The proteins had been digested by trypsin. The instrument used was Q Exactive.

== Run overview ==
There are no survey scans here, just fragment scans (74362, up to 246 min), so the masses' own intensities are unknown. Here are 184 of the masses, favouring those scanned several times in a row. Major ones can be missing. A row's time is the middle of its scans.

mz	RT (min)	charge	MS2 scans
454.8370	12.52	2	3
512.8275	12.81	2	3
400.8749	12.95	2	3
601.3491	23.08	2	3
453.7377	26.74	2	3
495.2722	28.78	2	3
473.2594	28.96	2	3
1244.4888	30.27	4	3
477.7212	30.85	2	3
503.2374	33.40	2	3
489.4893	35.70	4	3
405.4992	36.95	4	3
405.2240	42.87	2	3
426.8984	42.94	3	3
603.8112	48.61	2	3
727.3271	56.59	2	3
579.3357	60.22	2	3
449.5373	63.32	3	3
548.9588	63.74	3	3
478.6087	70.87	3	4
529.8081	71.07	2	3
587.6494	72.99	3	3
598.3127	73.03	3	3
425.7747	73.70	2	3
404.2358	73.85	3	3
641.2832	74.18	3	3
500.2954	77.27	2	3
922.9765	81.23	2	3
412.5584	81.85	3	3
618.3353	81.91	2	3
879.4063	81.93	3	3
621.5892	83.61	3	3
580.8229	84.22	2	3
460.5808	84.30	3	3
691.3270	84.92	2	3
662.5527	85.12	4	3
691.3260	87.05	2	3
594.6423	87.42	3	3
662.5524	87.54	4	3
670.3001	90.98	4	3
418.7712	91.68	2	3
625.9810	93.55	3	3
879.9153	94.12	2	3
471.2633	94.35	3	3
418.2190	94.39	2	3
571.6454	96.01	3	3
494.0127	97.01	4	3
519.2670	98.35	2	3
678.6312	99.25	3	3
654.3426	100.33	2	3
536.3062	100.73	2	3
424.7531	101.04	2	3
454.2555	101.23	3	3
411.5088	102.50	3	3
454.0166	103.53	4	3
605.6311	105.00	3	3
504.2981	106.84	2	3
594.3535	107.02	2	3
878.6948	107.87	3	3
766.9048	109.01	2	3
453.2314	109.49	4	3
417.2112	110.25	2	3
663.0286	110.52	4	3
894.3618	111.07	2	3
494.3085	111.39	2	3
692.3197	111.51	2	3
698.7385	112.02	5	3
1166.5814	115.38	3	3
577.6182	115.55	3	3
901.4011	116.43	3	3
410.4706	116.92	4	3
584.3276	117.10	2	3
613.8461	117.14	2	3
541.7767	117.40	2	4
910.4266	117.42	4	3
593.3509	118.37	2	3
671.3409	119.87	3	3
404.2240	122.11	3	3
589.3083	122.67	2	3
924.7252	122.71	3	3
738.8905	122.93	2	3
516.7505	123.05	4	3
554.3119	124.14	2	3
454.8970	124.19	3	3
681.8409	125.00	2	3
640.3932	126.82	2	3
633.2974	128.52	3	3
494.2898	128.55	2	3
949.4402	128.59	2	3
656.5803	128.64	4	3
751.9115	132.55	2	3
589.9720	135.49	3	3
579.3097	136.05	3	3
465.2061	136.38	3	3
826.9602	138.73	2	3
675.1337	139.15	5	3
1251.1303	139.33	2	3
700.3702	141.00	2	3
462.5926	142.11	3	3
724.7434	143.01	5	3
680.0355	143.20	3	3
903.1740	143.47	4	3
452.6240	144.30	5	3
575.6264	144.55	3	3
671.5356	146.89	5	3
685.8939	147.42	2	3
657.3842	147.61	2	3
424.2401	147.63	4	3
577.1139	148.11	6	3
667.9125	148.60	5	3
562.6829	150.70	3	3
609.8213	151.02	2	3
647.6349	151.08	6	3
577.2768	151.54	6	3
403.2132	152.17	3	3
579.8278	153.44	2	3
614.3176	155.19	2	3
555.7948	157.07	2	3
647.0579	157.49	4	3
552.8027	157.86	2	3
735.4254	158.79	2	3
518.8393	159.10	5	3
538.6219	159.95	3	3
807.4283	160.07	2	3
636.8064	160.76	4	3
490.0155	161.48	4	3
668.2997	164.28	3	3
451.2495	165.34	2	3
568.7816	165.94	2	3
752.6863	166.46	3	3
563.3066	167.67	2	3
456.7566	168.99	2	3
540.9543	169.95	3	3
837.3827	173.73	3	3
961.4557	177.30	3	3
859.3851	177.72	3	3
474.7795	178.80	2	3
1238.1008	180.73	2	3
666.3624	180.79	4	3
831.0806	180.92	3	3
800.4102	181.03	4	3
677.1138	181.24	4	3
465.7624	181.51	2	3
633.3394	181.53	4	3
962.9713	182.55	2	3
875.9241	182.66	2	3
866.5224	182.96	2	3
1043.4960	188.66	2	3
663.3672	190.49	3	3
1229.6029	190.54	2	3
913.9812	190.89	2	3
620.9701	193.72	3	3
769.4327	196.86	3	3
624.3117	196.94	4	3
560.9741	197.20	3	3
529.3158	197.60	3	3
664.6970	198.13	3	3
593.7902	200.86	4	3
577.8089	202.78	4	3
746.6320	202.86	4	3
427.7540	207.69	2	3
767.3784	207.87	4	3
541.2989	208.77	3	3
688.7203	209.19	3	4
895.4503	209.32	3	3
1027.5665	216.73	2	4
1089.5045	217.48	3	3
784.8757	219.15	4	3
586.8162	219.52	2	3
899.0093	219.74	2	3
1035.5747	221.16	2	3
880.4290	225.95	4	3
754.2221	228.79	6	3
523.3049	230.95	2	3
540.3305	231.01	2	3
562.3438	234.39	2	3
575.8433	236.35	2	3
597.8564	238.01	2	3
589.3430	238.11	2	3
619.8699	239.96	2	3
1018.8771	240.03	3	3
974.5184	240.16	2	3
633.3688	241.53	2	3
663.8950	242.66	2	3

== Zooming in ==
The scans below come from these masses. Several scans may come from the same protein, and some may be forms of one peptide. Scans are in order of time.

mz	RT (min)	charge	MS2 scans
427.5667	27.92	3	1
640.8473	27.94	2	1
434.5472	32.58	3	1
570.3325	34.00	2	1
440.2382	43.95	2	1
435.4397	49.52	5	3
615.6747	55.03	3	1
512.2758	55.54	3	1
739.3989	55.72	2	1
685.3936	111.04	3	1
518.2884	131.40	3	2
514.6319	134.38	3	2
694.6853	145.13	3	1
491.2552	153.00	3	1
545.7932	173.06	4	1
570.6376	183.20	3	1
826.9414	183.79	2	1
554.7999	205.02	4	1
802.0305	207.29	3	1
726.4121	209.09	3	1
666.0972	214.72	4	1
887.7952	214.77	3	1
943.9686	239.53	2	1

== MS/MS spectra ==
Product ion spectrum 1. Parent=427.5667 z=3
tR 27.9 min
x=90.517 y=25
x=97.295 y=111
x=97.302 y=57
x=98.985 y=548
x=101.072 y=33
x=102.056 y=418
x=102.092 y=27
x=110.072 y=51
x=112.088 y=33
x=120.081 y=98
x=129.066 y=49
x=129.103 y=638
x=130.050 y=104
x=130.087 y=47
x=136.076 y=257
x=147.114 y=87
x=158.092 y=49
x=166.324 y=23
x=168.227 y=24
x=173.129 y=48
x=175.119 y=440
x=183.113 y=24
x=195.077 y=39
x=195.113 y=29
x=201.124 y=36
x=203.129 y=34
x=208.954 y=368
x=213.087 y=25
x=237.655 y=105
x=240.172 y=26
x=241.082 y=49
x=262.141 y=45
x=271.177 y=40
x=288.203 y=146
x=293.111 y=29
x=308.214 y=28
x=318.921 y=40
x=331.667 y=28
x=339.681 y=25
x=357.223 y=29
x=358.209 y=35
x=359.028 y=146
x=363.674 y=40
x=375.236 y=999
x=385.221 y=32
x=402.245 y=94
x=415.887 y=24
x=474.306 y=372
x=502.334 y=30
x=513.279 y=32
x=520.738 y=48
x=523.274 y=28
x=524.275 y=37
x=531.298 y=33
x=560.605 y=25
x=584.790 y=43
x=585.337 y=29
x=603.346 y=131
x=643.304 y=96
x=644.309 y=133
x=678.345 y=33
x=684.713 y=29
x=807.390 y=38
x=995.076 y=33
Suggested sequence: KKYEEEVSLR
Probability correct: 99%
Explained peaks: 102.056 is imm. E; 112.088 is imm. R-NH3; 129.103 is b2++; 136.076 is imm. Y; 158.092 is y1-NH3; 173.129 is SL-CO internal; 175.119 is y1; 183.113 is SL-H2O internal; 201.124 is SL internal; 237.655 is y4++; 240.172 is b2-NH3; 271.177 is y2-NH3; 288.203 is y2; 339.681 is b5++; 357.223 is y3-H2O; 358.209 is y3-NH3; 375.236 is y3; 402.245 is b3-H2O; 474.306 is y4; 531.298 is b4-H2O; 585.337 is y5-H2O; 603.346 is y5; 678.345 is b5; 807.390 is b6

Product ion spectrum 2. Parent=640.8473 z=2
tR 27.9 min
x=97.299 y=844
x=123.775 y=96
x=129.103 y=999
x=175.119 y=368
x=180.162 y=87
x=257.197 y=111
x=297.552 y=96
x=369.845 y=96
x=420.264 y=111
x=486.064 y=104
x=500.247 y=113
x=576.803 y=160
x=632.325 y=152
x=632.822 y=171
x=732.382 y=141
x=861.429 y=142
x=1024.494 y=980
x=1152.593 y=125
Suggested sequence: KKYEEEVSLR
Probability correct: 99%
Explained peaks: 175.119 is y1; 257.197 is b2; 420.264 is b3; 576.803 is y9++; 632.325 is precursor-NH3++; 632.822 is precursor-NH3++ isotope; 732.382 is y6; 861.429 is y7; 1024.494 is y8; 1152.593 is y9

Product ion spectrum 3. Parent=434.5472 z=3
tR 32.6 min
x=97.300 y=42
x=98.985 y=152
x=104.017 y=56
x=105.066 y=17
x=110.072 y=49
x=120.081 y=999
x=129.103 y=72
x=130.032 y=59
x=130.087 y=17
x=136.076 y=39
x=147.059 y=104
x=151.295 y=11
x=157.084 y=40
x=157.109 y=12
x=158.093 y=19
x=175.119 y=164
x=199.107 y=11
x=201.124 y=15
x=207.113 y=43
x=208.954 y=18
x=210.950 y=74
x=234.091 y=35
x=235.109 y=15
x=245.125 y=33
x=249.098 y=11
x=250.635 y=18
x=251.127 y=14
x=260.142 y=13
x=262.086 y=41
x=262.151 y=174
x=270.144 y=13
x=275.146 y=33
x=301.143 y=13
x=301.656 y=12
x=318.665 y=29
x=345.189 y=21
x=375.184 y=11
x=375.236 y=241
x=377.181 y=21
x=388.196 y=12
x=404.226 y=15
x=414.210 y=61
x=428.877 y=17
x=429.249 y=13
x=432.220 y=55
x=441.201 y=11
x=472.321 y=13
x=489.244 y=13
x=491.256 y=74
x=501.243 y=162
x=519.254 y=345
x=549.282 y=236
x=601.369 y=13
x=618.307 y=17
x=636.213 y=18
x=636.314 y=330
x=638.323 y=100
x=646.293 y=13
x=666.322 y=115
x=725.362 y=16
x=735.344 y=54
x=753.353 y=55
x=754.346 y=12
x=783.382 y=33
Suggested sequence: TPEGRPDVQM(+15.99)R
Probability correct: 60%
Also possible: TSARYSSGTQSR at M+1 (15%)
Explained peaks for the first candidate: 157.109 is y1-H2O; 158.093 is y1-NH3; 175.119 is y1; 199.107 is b2; 275.146 is y4++; 377.181 is b7++; 428.877 is precursor-NH3+++; 549.282 is y4; 638.323 is b6; 646.293 is y5-H2O; 725.362 is a7; 735.344 is b7-H2O; 753.353 is b7

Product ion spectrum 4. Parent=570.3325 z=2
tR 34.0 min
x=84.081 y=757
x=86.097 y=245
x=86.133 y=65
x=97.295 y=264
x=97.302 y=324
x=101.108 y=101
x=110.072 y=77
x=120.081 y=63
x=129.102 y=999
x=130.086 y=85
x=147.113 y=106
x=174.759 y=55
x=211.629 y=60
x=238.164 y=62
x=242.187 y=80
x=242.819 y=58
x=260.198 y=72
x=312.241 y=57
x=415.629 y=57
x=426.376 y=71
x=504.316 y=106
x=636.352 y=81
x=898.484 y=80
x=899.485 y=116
Suggested sequence: KLAADHPFLK
Probability correct: 90%
Explained peaks: 84.081 is imm. K-NH3; 86.097 is imm. L/I; 101.108 is a1; 110.072 is imm. H; 120.081 is imm. F; 129.102 is y1-H2O; 130.086 is y1-NH3; 147.113 is y1; 242.187 is b2; 260.198 is y2; 504.316 is y4; 636.352 is b6; 898.484 is y8

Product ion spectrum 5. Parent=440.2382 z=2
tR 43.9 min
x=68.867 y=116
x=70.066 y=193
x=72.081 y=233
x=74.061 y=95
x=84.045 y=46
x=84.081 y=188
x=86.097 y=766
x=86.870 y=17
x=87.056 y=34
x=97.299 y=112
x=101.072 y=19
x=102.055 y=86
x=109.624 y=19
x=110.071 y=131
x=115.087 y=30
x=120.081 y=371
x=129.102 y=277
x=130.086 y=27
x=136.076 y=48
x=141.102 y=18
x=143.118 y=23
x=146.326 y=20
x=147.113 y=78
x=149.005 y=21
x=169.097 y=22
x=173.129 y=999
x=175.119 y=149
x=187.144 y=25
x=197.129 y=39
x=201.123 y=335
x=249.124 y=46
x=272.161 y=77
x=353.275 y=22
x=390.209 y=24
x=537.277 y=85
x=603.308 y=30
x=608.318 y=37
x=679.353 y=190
Suggested sequence: SIAAFQSR
Probability correct: 98%
Explained peaks: 84.045 is imm. Q-NH3; 86.097 is imm. L/I; 101.072 is imm. Q; 120.081 is imm. F; 173.129 is a2; 175.119 is y1; 201.123 is b2; 272.161 is b3; 390.209 is y3; 537.277 is y4; 608.318 is y5; 679.353 is y6

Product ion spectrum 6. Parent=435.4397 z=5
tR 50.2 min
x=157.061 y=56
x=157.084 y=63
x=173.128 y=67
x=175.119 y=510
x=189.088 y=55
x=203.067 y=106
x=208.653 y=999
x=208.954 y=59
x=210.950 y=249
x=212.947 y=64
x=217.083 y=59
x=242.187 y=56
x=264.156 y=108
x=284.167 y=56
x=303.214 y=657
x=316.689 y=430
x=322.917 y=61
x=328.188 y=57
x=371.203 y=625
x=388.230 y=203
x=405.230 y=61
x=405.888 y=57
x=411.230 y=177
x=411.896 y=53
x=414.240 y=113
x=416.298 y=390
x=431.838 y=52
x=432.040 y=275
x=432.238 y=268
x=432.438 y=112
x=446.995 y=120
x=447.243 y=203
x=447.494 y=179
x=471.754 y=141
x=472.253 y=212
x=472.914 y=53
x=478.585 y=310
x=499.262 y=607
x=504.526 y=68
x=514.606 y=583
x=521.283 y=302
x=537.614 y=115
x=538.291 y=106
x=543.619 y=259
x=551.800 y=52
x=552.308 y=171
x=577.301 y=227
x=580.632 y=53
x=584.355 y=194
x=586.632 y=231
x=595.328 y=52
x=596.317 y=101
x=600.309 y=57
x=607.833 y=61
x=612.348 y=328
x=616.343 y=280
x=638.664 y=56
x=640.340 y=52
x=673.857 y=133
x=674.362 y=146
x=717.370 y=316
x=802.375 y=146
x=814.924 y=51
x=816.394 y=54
Suggested sequence: ILPDGLANIMKM(+15.99)LDESIRK
Probability correct: 35%
Also possible: ILPDGLANIM(+15.99)KMLDESIRK (25%)
Explained peaks for the first candidate: 208.653 is y3++; 303.214 is y2; 316.689 is y5++; 416.298 is y3; 431.838 is precursor-H2O^5; 432.040 is precursor-NH3^5; 432.238 is precursor-NH3^5 isotope; 432.438 is precursor-NH3^5 2nd isotope

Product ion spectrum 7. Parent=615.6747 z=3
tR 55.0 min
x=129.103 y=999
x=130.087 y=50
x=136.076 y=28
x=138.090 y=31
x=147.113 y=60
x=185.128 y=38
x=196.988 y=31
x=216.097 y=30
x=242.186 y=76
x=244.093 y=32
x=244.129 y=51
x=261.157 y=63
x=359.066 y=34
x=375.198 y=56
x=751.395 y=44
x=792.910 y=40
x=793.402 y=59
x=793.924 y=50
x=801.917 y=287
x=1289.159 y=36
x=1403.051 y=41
Suggested sequence: IKTQEREQIMVLNNK at M+1
Probability correct: 90%
Explained peaks: 129.103 is y1-H2O; 130.087 is y1-NH3; 147.113 is y1; 242.186 is b2; 244.129 is y2-NH3; 261.157 is y2; 375.198 is y3; 751.395 is y12++; 792.910 is y13-H2O++; 793.402 is y13-NH3++; 801.917 is y13++

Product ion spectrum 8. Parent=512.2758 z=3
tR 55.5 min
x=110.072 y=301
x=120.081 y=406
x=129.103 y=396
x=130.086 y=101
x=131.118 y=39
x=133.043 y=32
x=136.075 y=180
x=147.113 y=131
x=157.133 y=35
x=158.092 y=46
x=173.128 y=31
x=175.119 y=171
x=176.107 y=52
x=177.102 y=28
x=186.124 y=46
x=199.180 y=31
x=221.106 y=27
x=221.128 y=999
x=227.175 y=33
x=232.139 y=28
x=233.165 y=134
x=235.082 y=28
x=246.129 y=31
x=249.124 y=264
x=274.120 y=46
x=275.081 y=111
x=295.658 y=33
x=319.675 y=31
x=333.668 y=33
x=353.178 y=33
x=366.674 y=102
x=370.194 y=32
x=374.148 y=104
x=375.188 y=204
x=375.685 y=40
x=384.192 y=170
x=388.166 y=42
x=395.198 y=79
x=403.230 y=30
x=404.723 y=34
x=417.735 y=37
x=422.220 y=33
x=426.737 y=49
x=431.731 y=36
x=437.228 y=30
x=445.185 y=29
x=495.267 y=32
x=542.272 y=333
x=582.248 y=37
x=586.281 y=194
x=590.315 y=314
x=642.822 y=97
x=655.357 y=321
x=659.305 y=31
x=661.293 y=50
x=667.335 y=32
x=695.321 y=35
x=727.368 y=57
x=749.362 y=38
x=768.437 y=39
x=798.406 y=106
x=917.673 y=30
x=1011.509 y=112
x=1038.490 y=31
Suggested sequence: HNK(+57.02)TQTILFYGR
Probability correct: 65%
Also possible: (+57.02)-HNKTQTILFYGR (5%)
Explained peaks for the first candidate: 110.072 is imm. H; 120.081 is imm. F; 136.075 is imm. Y; 158.092 is y1-NH3; 175.119 is y1; 232.139 is y2; 235.082 is b2-NH3; 333.668 is b5++; 375.188 is b6-H2O++; 384.192 is b6++; 395.198 is y3; 426.737 is y7-NH3++; 431.731 is b7-H2O++; 437.228 is b3; 542.272 is y4; 655.357 is y5; 749.362 is b6-H2O; 768.437 is y6

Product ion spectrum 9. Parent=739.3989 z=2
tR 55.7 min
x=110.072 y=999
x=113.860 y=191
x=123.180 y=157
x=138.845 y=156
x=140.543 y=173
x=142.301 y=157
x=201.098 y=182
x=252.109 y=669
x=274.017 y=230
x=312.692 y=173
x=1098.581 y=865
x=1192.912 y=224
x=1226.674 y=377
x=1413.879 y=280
Suggested sequence: HNKTQTILFYGR
Probability correct: 60%
Explained peaks: 110.072 is imm. H; 252.109 is b2; 1098.581 is y9; 1226.674 is y10

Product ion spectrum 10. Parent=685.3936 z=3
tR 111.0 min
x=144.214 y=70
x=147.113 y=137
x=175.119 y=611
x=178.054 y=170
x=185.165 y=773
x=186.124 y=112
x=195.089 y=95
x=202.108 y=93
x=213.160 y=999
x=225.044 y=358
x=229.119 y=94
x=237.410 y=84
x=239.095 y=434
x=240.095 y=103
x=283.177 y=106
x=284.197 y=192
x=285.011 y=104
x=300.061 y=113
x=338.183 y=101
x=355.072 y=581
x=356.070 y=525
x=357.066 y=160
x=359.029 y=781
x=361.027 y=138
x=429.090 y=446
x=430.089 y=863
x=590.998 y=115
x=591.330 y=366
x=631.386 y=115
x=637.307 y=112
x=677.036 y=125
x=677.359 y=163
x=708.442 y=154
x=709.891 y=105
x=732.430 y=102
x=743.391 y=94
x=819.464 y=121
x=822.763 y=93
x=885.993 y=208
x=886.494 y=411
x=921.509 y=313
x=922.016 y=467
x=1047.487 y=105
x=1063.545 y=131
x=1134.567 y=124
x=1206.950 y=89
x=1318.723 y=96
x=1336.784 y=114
Suggested sequence: IVAPGKGILAADESTGSIAKR
Probability correct: 90%
Explained peaks: 175.119 is y1; 185.165 is a2; 213.160 is b2; 283.177 is PGK internal; 284.197 is b3; 590.998 is y18+++; 631.386 is y6; 732.430 is y7; 819.464 is y8; 885.993 is y18++; 886.494 is y18++ isotope; 921.509 is y19++; 922.016 is y19++ isotope; 1063.545 is y10; 1134.567 is y11

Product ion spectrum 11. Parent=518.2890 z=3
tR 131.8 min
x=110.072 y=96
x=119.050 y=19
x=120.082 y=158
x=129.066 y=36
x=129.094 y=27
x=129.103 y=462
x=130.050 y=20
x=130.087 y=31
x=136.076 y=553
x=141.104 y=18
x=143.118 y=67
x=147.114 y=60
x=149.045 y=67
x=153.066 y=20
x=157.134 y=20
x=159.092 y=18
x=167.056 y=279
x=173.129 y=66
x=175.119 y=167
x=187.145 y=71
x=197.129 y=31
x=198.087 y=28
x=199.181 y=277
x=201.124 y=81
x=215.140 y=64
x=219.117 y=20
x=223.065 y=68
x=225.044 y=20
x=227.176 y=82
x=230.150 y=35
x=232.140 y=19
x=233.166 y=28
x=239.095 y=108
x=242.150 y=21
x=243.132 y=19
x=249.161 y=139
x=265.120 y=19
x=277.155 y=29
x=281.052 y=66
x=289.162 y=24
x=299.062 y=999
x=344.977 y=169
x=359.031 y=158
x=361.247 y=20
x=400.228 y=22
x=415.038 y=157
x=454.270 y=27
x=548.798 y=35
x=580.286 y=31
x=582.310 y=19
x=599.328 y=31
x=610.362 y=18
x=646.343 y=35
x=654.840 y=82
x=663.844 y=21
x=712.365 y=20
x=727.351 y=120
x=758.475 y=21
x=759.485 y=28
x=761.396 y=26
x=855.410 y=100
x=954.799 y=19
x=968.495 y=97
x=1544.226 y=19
Suggested sequence: LLETKLQFYQNR
Probability correct: 99%
Explained peaks: 120.082 is imm. F; 136.076 is imm. Y; 175.119 is y1; 199.181 is a2; 227.176 is b2; 289.162 is y2; 548.798 is y8++; 580.286 is y4; 599.328 is y9++; 654.840 is y10-H2O++; 663.844 is y10++; 727.351 is y5; 855.410 is y6; 968.495 is y7

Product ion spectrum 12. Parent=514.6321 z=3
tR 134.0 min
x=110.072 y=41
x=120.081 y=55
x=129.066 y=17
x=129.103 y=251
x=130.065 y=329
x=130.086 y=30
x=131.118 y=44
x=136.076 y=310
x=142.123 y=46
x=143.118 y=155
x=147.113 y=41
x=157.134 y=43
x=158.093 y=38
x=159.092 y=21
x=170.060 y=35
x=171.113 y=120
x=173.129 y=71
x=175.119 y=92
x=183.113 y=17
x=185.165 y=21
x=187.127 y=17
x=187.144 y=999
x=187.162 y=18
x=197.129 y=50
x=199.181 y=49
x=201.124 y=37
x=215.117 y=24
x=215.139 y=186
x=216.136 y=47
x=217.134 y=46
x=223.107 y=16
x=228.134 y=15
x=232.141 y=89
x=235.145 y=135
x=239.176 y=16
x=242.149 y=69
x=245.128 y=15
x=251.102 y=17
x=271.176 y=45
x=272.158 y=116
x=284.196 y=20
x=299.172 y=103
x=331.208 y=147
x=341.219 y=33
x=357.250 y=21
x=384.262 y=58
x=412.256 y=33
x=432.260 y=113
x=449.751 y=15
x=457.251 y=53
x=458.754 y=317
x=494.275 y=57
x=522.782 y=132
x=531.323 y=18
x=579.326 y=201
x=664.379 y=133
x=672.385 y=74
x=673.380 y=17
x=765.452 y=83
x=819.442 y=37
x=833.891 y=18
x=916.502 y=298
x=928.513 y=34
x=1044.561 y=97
Suggested sequence: TIGIIGAPFSKGQPR
Probability correct: 99%
Explained peaks: 120.081 is imm. F; 129.066 is GA internal; 143.118 is IG-CO internal; 158.093 is y1-NH3; 171.113 is IG internal; 175.119 is y1; 187.144 is a2; 197.129 is b2-H2O; 215.139 is b2; 216.136 is SK internal; 217.134 is PF-CO internal; 242.149 is IGA internal; 245.128 is PF internal; 272.158 is b3; 284.196 is IGI internal; 341.219 is GIIG internal; 449.751 is y8-H2O++; 457.251 is y4; 458.754 is y8++; 494.275 is y9++; 522.782 is y10++; 579.326 is y11++; 664.379 is y13++; 672.385 is y6; 819.442 is y7; 916.502 is y8; 1044.561 is y10

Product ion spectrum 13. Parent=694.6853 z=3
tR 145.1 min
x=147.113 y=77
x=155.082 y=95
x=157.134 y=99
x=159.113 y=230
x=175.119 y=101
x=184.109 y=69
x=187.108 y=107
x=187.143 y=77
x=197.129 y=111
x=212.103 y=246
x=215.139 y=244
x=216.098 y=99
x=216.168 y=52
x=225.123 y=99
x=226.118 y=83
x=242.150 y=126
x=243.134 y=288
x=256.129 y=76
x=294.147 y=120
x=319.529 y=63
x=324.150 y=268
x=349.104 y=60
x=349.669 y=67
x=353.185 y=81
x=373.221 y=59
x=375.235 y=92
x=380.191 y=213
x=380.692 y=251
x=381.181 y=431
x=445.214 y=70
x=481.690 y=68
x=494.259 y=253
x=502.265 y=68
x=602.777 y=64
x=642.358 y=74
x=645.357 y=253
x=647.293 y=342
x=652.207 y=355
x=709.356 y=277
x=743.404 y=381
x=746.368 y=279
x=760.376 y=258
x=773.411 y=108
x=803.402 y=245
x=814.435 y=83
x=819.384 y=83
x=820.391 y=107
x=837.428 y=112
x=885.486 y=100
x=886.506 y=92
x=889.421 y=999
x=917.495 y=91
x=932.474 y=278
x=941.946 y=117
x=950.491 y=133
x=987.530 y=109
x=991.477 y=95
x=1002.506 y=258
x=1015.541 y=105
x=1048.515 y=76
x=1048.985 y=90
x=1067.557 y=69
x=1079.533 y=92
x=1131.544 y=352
Suggested sequence: RTMQ(+0.98)ELEIELQSQLSM(+15.99)K at M+1
Probability correct: 80%
Also possible: RTMQELEIELQSQLSM(+15.99)K at M+2 (10%)
Explained peaks for the first candidate: 147.113 is y1; 294.147 is y2; 324.150 is b5++; 380.692 is b6++; 381.181 is y3; 445.214 is b7++; 494.259 is y4; 647.293 is b5; 709.356 is y6; 760.376 is b6; 773.411 is y13-H2O++; 820.391 is y7-NH3; 837.428 is y7; 886.506 is y8-CH4SO; 889.421 is b7; 932.474 is y8-H2O; 950.491 is y8; 1002.506 is b8; 1079.533 is y9; 1131.544 is b9

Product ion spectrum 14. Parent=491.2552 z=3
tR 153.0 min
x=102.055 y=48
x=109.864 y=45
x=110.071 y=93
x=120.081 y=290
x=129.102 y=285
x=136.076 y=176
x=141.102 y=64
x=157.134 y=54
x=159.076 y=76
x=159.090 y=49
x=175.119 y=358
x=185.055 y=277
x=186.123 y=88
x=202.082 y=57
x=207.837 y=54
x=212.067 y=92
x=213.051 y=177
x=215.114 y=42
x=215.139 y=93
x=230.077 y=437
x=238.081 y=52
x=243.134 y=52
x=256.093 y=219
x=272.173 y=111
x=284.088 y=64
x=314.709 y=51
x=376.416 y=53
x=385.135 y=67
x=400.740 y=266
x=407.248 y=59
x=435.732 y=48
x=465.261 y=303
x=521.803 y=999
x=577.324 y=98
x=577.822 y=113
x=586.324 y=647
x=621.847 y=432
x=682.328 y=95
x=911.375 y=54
Suggested sequence: DNAELENLIRER
Probability correct: 99%
Explained peaks: 102.055 is imm. E; 175.119 is y1; 202.082 is a2; 212.067 is b2-H2O; 213.051 is b2-NH3; 215.139 is EL-CO internal; 230.077 is b2; 243.134 is EL internal; 284.088 is b3-NH3; 400.740 is y6++; 465.261 is y7++; 521.803 is y8++; 577.324 is y9-H2O++; 577.822 is y9-H2O++ isotope; 586.324 is y9++; 621.847 is y10++

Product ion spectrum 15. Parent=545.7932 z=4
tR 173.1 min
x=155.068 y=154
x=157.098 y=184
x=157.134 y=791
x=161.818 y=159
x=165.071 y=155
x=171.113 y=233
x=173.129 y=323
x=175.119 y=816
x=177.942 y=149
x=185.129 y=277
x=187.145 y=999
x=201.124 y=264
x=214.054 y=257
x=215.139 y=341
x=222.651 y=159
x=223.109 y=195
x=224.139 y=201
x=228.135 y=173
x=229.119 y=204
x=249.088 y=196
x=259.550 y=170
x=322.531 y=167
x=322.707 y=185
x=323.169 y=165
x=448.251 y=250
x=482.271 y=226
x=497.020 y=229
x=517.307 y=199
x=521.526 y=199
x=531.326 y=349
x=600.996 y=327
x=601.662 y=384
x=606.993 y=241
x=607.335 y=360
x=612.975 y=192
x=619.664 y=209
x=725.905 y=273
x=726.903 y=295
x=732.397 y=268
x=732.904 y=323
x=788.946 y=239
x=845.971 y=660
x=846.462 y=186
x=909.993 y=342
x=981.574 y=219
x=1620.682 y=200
Suggested sequence: ITM(+15.99)QNLNDRLASYLEKVR
Probability correct: 90%
Explained peaks: 175.119 is y1; 187.145 is a2; 215.139 is b2; 322.707 is y5++; 531.326 is y4; 606.993 is y15+++; 732.397 is y12++; 732.904 is y12++ isotope; 788.946 is y13++; 845.971 is y14++; 909.993 is y15++

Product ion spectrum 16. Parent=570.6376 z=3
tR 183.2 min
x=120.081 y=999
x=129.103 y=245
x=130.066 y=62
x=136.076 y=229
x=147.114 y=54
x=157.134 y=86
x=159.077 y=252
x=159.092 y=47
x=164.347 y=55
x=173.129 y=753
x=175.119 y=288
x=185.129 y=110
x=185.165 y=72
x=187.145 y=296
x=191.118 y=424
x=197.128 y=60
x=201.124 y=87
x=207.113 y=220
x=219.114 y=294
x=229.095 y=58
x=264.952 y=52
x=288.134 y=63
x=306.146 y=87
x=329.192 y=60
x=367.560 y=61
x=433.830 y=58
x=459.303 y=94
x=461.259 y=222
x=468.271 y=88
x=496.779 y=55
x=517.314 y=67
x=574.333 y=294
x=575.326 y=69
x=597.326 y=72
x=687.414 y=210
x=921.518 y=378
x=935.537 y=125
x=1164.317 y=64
Suggested sequence: TLNNQFASFIDK(+57.02)VR
Probability correct: 40%
Explained peaks: 120.081 is imm. F; 159.077 is AS internal; 175.119 is y1; 187.145 is a2; 191.118 is FA-CO internal; 197.128 is b2-H2O; 219.114 is FA internal; 288.134 is FAS-H2O internal; 306.146 is FAS internal; 459.303 is y3; 461.259 is y7++; 496.779 is y8++; 574.333 is y4; 687.414 is y5; 921.518 is y7

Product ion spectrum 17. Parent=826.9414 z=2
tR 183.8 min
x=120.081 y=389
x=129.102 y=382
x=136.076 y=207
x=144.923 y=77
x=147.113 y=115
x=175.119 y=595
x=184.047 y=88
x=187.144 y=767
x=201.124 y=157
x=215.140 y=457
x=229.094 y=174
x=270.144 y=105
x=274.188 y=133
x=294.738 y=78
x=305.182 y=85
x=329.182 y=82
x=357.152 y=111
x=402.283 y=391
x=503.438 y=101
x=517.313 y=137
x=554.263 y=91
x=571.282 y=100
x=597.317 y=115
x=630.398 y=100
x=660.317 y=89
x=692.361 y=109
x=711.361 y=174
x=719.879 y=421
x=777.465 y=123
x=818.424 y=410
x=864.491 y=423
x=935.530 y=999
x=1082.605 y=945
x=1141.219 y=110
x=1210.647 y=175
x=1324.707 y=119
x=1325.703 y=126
Suggested sequence: TLNNQFASFIDKVR
Probability correct: 99%
Explained peaks: 120.081 is imm. F; 175.119 is y1; 187.144 is a2; 215.140 is b2; 229.094 is NN internal; 274.188 is y2; 329.182 is b3; 357.152 is NNQ internal; 402.283 is y3; 517.313 is y4; 554.263 is b5-NH3; 571.282 is b5; 597.317 is y10-NH3++; 630.398 is y5; 711.361 is y12-NH3++; 719.879 is y12++; 777.465 is y6; 818.424 is precursor-NH3++; 864.491 is y7; 935.530 is y8; 1082.605 is y9; 1210.647 is y10; 1324.707 is y11; 1325.703 is y11 isotope

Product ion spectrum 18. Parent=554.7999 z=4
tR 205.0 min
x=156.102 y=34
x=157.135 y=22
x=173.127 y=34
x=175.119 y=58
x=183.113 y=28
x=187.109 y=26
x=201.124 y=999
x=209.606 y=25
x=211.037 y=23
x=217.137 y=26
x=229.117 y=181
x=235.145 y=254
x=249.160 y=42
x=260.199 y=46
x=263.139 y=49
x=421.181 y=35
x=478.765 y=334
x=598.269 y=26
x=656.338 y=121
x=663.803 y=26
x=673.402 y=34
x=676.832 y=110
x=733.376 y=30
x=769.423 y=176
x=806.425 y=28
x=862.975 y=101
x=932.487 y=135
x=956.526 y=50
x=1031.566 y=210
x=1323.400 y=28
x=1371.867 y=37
Suggested sequence: DIVYIGLRDVDPGEHYILK at M+1
Probability correct: 90%
Explained peaks: 201.124 is a2; 229.117 is b2; 235.145 is VY-CO internal; 260.199 is y2; 263.139 is VY internal; 421.181 is PGEH internal; 478.765 is y8++; 673.402 is y5; 806.425 is y14++; 862.975 is y15++; 956.526 is y8

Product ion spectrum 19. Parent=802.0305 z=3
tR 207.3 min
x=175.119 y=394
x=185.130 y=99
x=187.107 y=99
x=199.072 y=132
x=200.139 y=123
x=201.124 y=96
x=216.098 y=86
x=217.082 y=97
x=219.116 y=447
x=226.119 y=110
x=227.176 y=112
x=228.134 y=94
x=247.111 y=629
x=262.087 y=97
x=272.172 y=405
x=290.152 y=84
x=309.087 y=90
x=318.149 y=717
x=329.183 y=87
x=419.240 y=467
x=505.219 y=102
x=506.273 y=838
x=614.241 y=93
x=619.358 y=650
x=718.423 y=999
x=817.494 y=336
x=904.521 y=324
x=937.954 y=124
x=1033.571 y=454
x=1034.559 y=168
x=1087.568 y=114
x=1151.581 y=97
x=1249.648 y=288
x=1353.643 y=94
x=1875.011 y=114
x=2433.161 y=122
Suggested sequence: M(+15.99)VAWSSSENM(+15.99)SEESVVLSFPR
Probability correct: 98%
Explained peaks: 175.119 is y1; 187.107 is SV internal; 199.072 is SE-H2O internal; 201.124 is LS internal; 217.082 is SE internal; 219.116 is a2; 247.111 is b2; 262.087 is NM(+15.99) internal; 272.172 is y2; 290.152 is a3; 318.149 is b3; 419.240 is y3; 506.273 is y4; 619.358 is y5; 718.423 is y6; 817.494 is y7; 904.521 is y8; 1033.571 is y9; 1249.648 is y11

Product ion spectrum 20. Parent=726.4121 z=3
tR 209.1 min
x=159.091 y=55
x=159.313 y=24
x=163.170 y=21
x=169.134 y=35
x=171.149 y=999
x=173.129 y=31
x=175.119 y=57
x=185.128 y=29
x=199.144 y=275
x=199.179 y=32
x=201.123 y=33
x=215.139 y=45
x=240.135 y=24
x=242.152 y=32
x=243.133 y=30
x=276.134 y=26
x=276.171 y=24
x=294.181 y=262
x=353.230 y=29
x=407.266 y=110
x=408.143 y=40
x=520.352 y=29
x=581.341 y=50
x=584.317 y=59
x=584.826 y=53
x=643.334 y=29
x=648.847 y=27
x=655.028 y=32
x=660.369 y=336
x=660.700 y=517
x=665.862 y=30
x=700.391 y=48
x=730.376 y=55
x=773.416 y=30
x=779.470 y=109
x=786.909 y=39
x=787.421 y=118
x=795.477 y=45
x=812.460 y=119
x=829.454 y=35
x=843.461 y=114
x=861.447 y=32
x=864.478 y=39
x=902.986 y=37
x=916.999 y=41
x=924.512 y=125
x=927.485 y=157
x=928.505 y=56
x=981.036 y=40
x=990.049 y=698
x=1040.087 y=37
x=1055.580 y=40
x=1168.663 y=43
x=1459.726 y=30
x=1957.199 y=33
Suggested sequence: VVPVRLDLTEKDYEILFK
Probability correct: 99%
Explained peaks: 171.149 is a2; 199.144 is b2; 215.139 is LT internal; 243.133 is EI internal; 276.171 is y2-H2O; 294.181 is y2; 353.230 is PVR internal; 407.266 is y3; 408.143 is DYE internal; 520.352 is y4; 581.341 is PVRLD internal; 643.334 is y10++; 660.369 is y16+++; 660.700 is y16+++ isotope; 779.470 is b7; 812.460 is y6; 829.454 is b14++; 927.485 is y7; 981.036 is y16-H2O++; 990.049 is y16++; 1055.580 is y8

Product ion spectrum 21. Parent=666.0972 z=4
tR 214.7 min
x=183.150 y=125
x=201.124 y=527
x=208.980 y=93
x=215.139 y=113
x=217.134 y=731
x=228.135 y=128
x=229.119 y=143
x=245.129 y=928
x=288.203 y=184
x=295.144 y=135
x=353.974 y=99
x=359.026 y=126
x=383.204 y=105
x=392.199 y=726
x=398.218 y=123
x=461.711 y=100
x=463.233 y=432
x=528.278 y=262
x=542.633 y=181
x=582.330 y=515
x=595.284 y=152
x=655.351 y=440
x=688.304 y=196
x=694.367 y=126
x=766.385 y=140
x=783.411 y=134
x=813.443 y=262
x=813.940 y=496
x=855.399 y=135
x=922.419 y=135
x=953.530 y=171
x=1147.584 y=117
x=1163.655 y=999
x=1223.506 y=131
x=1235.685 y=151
Suggested sequence: AGKAEAC(+57.02)FSLPFFAPLGLQGSINHK at M+1
Probability correct: 90%
Explained peaks: 383.204 is y7-H2O++; 392.199 is PFF internal; 398.218 is y3; 461.711 is b9++; 463.233 is PFFA internal; 528.278 is b6; 542.633 is y15+++; 582.330 is y11++; 655.351 is y6; 688.304 is b7; 766.385 is y7-NH3; 783.411 is y7; 813.443 is y15++; 813.940 is y15++ isotope; 922.419 is b9; 953.530 is y9; 1163.655 is y11

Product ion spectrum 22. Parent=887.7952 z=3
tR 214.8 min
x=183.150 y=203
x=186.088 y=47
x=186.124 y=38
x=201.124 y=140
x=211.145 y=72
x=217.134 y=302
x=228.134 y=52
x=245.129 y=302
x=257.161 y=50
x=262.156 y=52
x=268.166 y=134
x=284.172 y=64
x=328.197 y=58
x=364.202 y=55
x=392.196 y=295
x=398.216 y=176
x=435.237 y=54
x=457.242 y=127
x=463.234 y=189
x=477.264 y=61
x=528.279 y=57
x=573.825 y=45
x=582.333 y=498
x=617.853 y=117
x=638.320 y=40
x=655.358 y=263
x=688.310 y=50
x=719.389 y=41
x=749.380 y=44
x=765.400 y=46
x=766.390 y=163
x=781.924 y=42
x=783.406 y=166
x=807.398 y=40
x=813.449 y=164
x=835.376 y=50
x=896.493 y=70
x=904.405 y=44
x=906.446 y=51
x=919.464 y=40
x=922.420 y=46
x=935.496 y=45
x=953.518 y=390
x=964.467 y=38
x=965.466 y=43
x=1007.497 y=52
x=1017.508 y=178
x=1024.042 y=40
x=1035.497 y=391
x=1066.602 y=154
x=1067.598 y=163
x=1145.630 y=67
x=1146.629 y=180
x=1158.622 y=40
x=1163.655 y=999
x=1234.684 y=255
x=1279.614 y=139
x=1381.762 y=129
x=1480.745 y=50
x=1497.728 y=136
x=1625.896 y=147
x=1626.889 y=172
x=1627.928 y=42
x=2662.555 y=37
Suggested sequence: AGKAEAC(+57.02)FSLPFFAPLGLQGSINHK at M+1
Probability correct: 99%
Explained peaks: 183.150 is LP-CO internal; 186.088 is QG internal; 186.124 is GK internal; 201.124 is SL internal; 211.145 is LP internal; 217.134 is PF-CO internal; 228.134 is IN internal; 245.129 is PF internal; 257.161 is b3; 268.166 is PLG internal; 284.172 is y2; 328.197 is b4; 392.196 is PFF internal; 398.216 is y3; 457.242 is b5; 463.234 is PFFA internal; 477.264 is y9++; 528.279 is b6; 573.825 is y11-NH3++; 582.333 is y11++; 617.853 is y12++; 638.320 is y6-NH3; 655.358 is y6; 688.310 is b7; 765.400 is y7-H2O; 766.390 is y7-NH3; 783.406 is y7; 813.449 is y15++; 835.376 is b8; 896.493 is y8; 904.405 is b9-H2O; 922.420 is b9; 935.496 is y9-H2O; 953.518 is y9; 1007.497 is a10; 1035.497 is b10; 1066.602 is y10; 1067.598 is y10 isotope; 1145.630 is y11-H2O; 1146.629 is y11-NH3; 1163.655 is y11; 1234.684 is y12; 1279.614 is b12; 1381.762 is y13; 1497.728 is b14; 1625.896 is y15; 1626.889 is y15 isotope

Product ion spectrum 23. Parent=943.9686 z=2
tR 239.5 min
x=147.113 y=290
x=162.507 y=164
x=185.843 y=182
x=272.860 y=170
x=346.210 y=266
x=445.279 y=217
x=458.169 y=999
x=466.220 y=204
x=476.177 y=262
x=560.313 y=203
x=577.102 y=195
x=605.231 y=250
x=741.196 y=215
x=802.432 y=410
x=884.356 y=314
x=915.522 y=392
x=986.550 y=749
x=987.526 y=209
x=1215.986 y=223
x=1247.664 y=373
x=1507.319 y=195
Suggested sequence: QYNSFNFALLEDVQAK
Probability correct: 99%
Explained peaks: 147.113 is y1; 346.210 is y3; 445.279 is y4; 476.177 is b4-NH3; 560.313 is y5; 802.432 is y7; 884.356 is b7-NH3; 915.522 is y8; 986.550 is y9; 1247.664 is y11

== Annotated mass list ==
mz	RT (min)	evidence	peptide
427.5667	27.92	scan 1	KKYEEEVSLR
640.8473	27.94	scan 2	KKYEEEVSLR
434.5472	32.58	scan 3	TPEGRPDVQM(+15.99)R (uncertain)
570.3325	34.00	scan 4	KLAADHPFLK
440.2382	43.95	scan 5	SIAAFQSR
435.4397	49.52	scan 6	ILPDGLANIMKM(+15.99)LDESIRK (only a guess)
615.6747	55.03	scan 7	IKTQEREQIMVLNNK at M+1
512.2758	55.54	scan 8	HNK(+57.02)TQTILFYGR (uncertain)
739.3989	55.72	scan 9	HNKTQTILFYGR (uncertain)
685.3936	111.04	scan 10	IVAPGKGILAADESTGSIAKR
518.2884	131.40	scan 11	LLETKLQFYQNR
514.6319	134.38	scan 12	TIGIIGAPFSKGQPR
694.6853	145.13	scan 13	RTMQ(+0.98)ELEIELQSQLSM(+15.99)K at M+1 (uncertain)
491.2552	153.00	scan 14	DNAELENLIRER
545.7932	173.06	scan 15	ITM(+15.99)QNLNDRLASYLEKVR
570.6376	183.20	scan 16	TLNNQFASFIDK(+57.02)VR (only a guess)
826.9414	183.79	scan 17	TLNNQFASFIDKVR
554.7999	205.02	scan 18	DIVYIGLRDVDPGEHYILK at M+1
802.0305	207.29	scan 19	M(+15.99)VAWSSSENM(+15.99)SEESVVLSFPR
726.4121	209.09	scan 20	VVPVRLDLTEKDYEILFK
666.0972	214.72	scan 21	AGKAEAC(+57.02)FSLPFFAPLGLQGSINHK at M+1
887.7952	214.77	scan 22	AGKAEAC(+57.02)FSLPFFAPLGLQGSINHK at M+1
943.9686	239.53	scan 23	QYNSFNFALLEDVQAK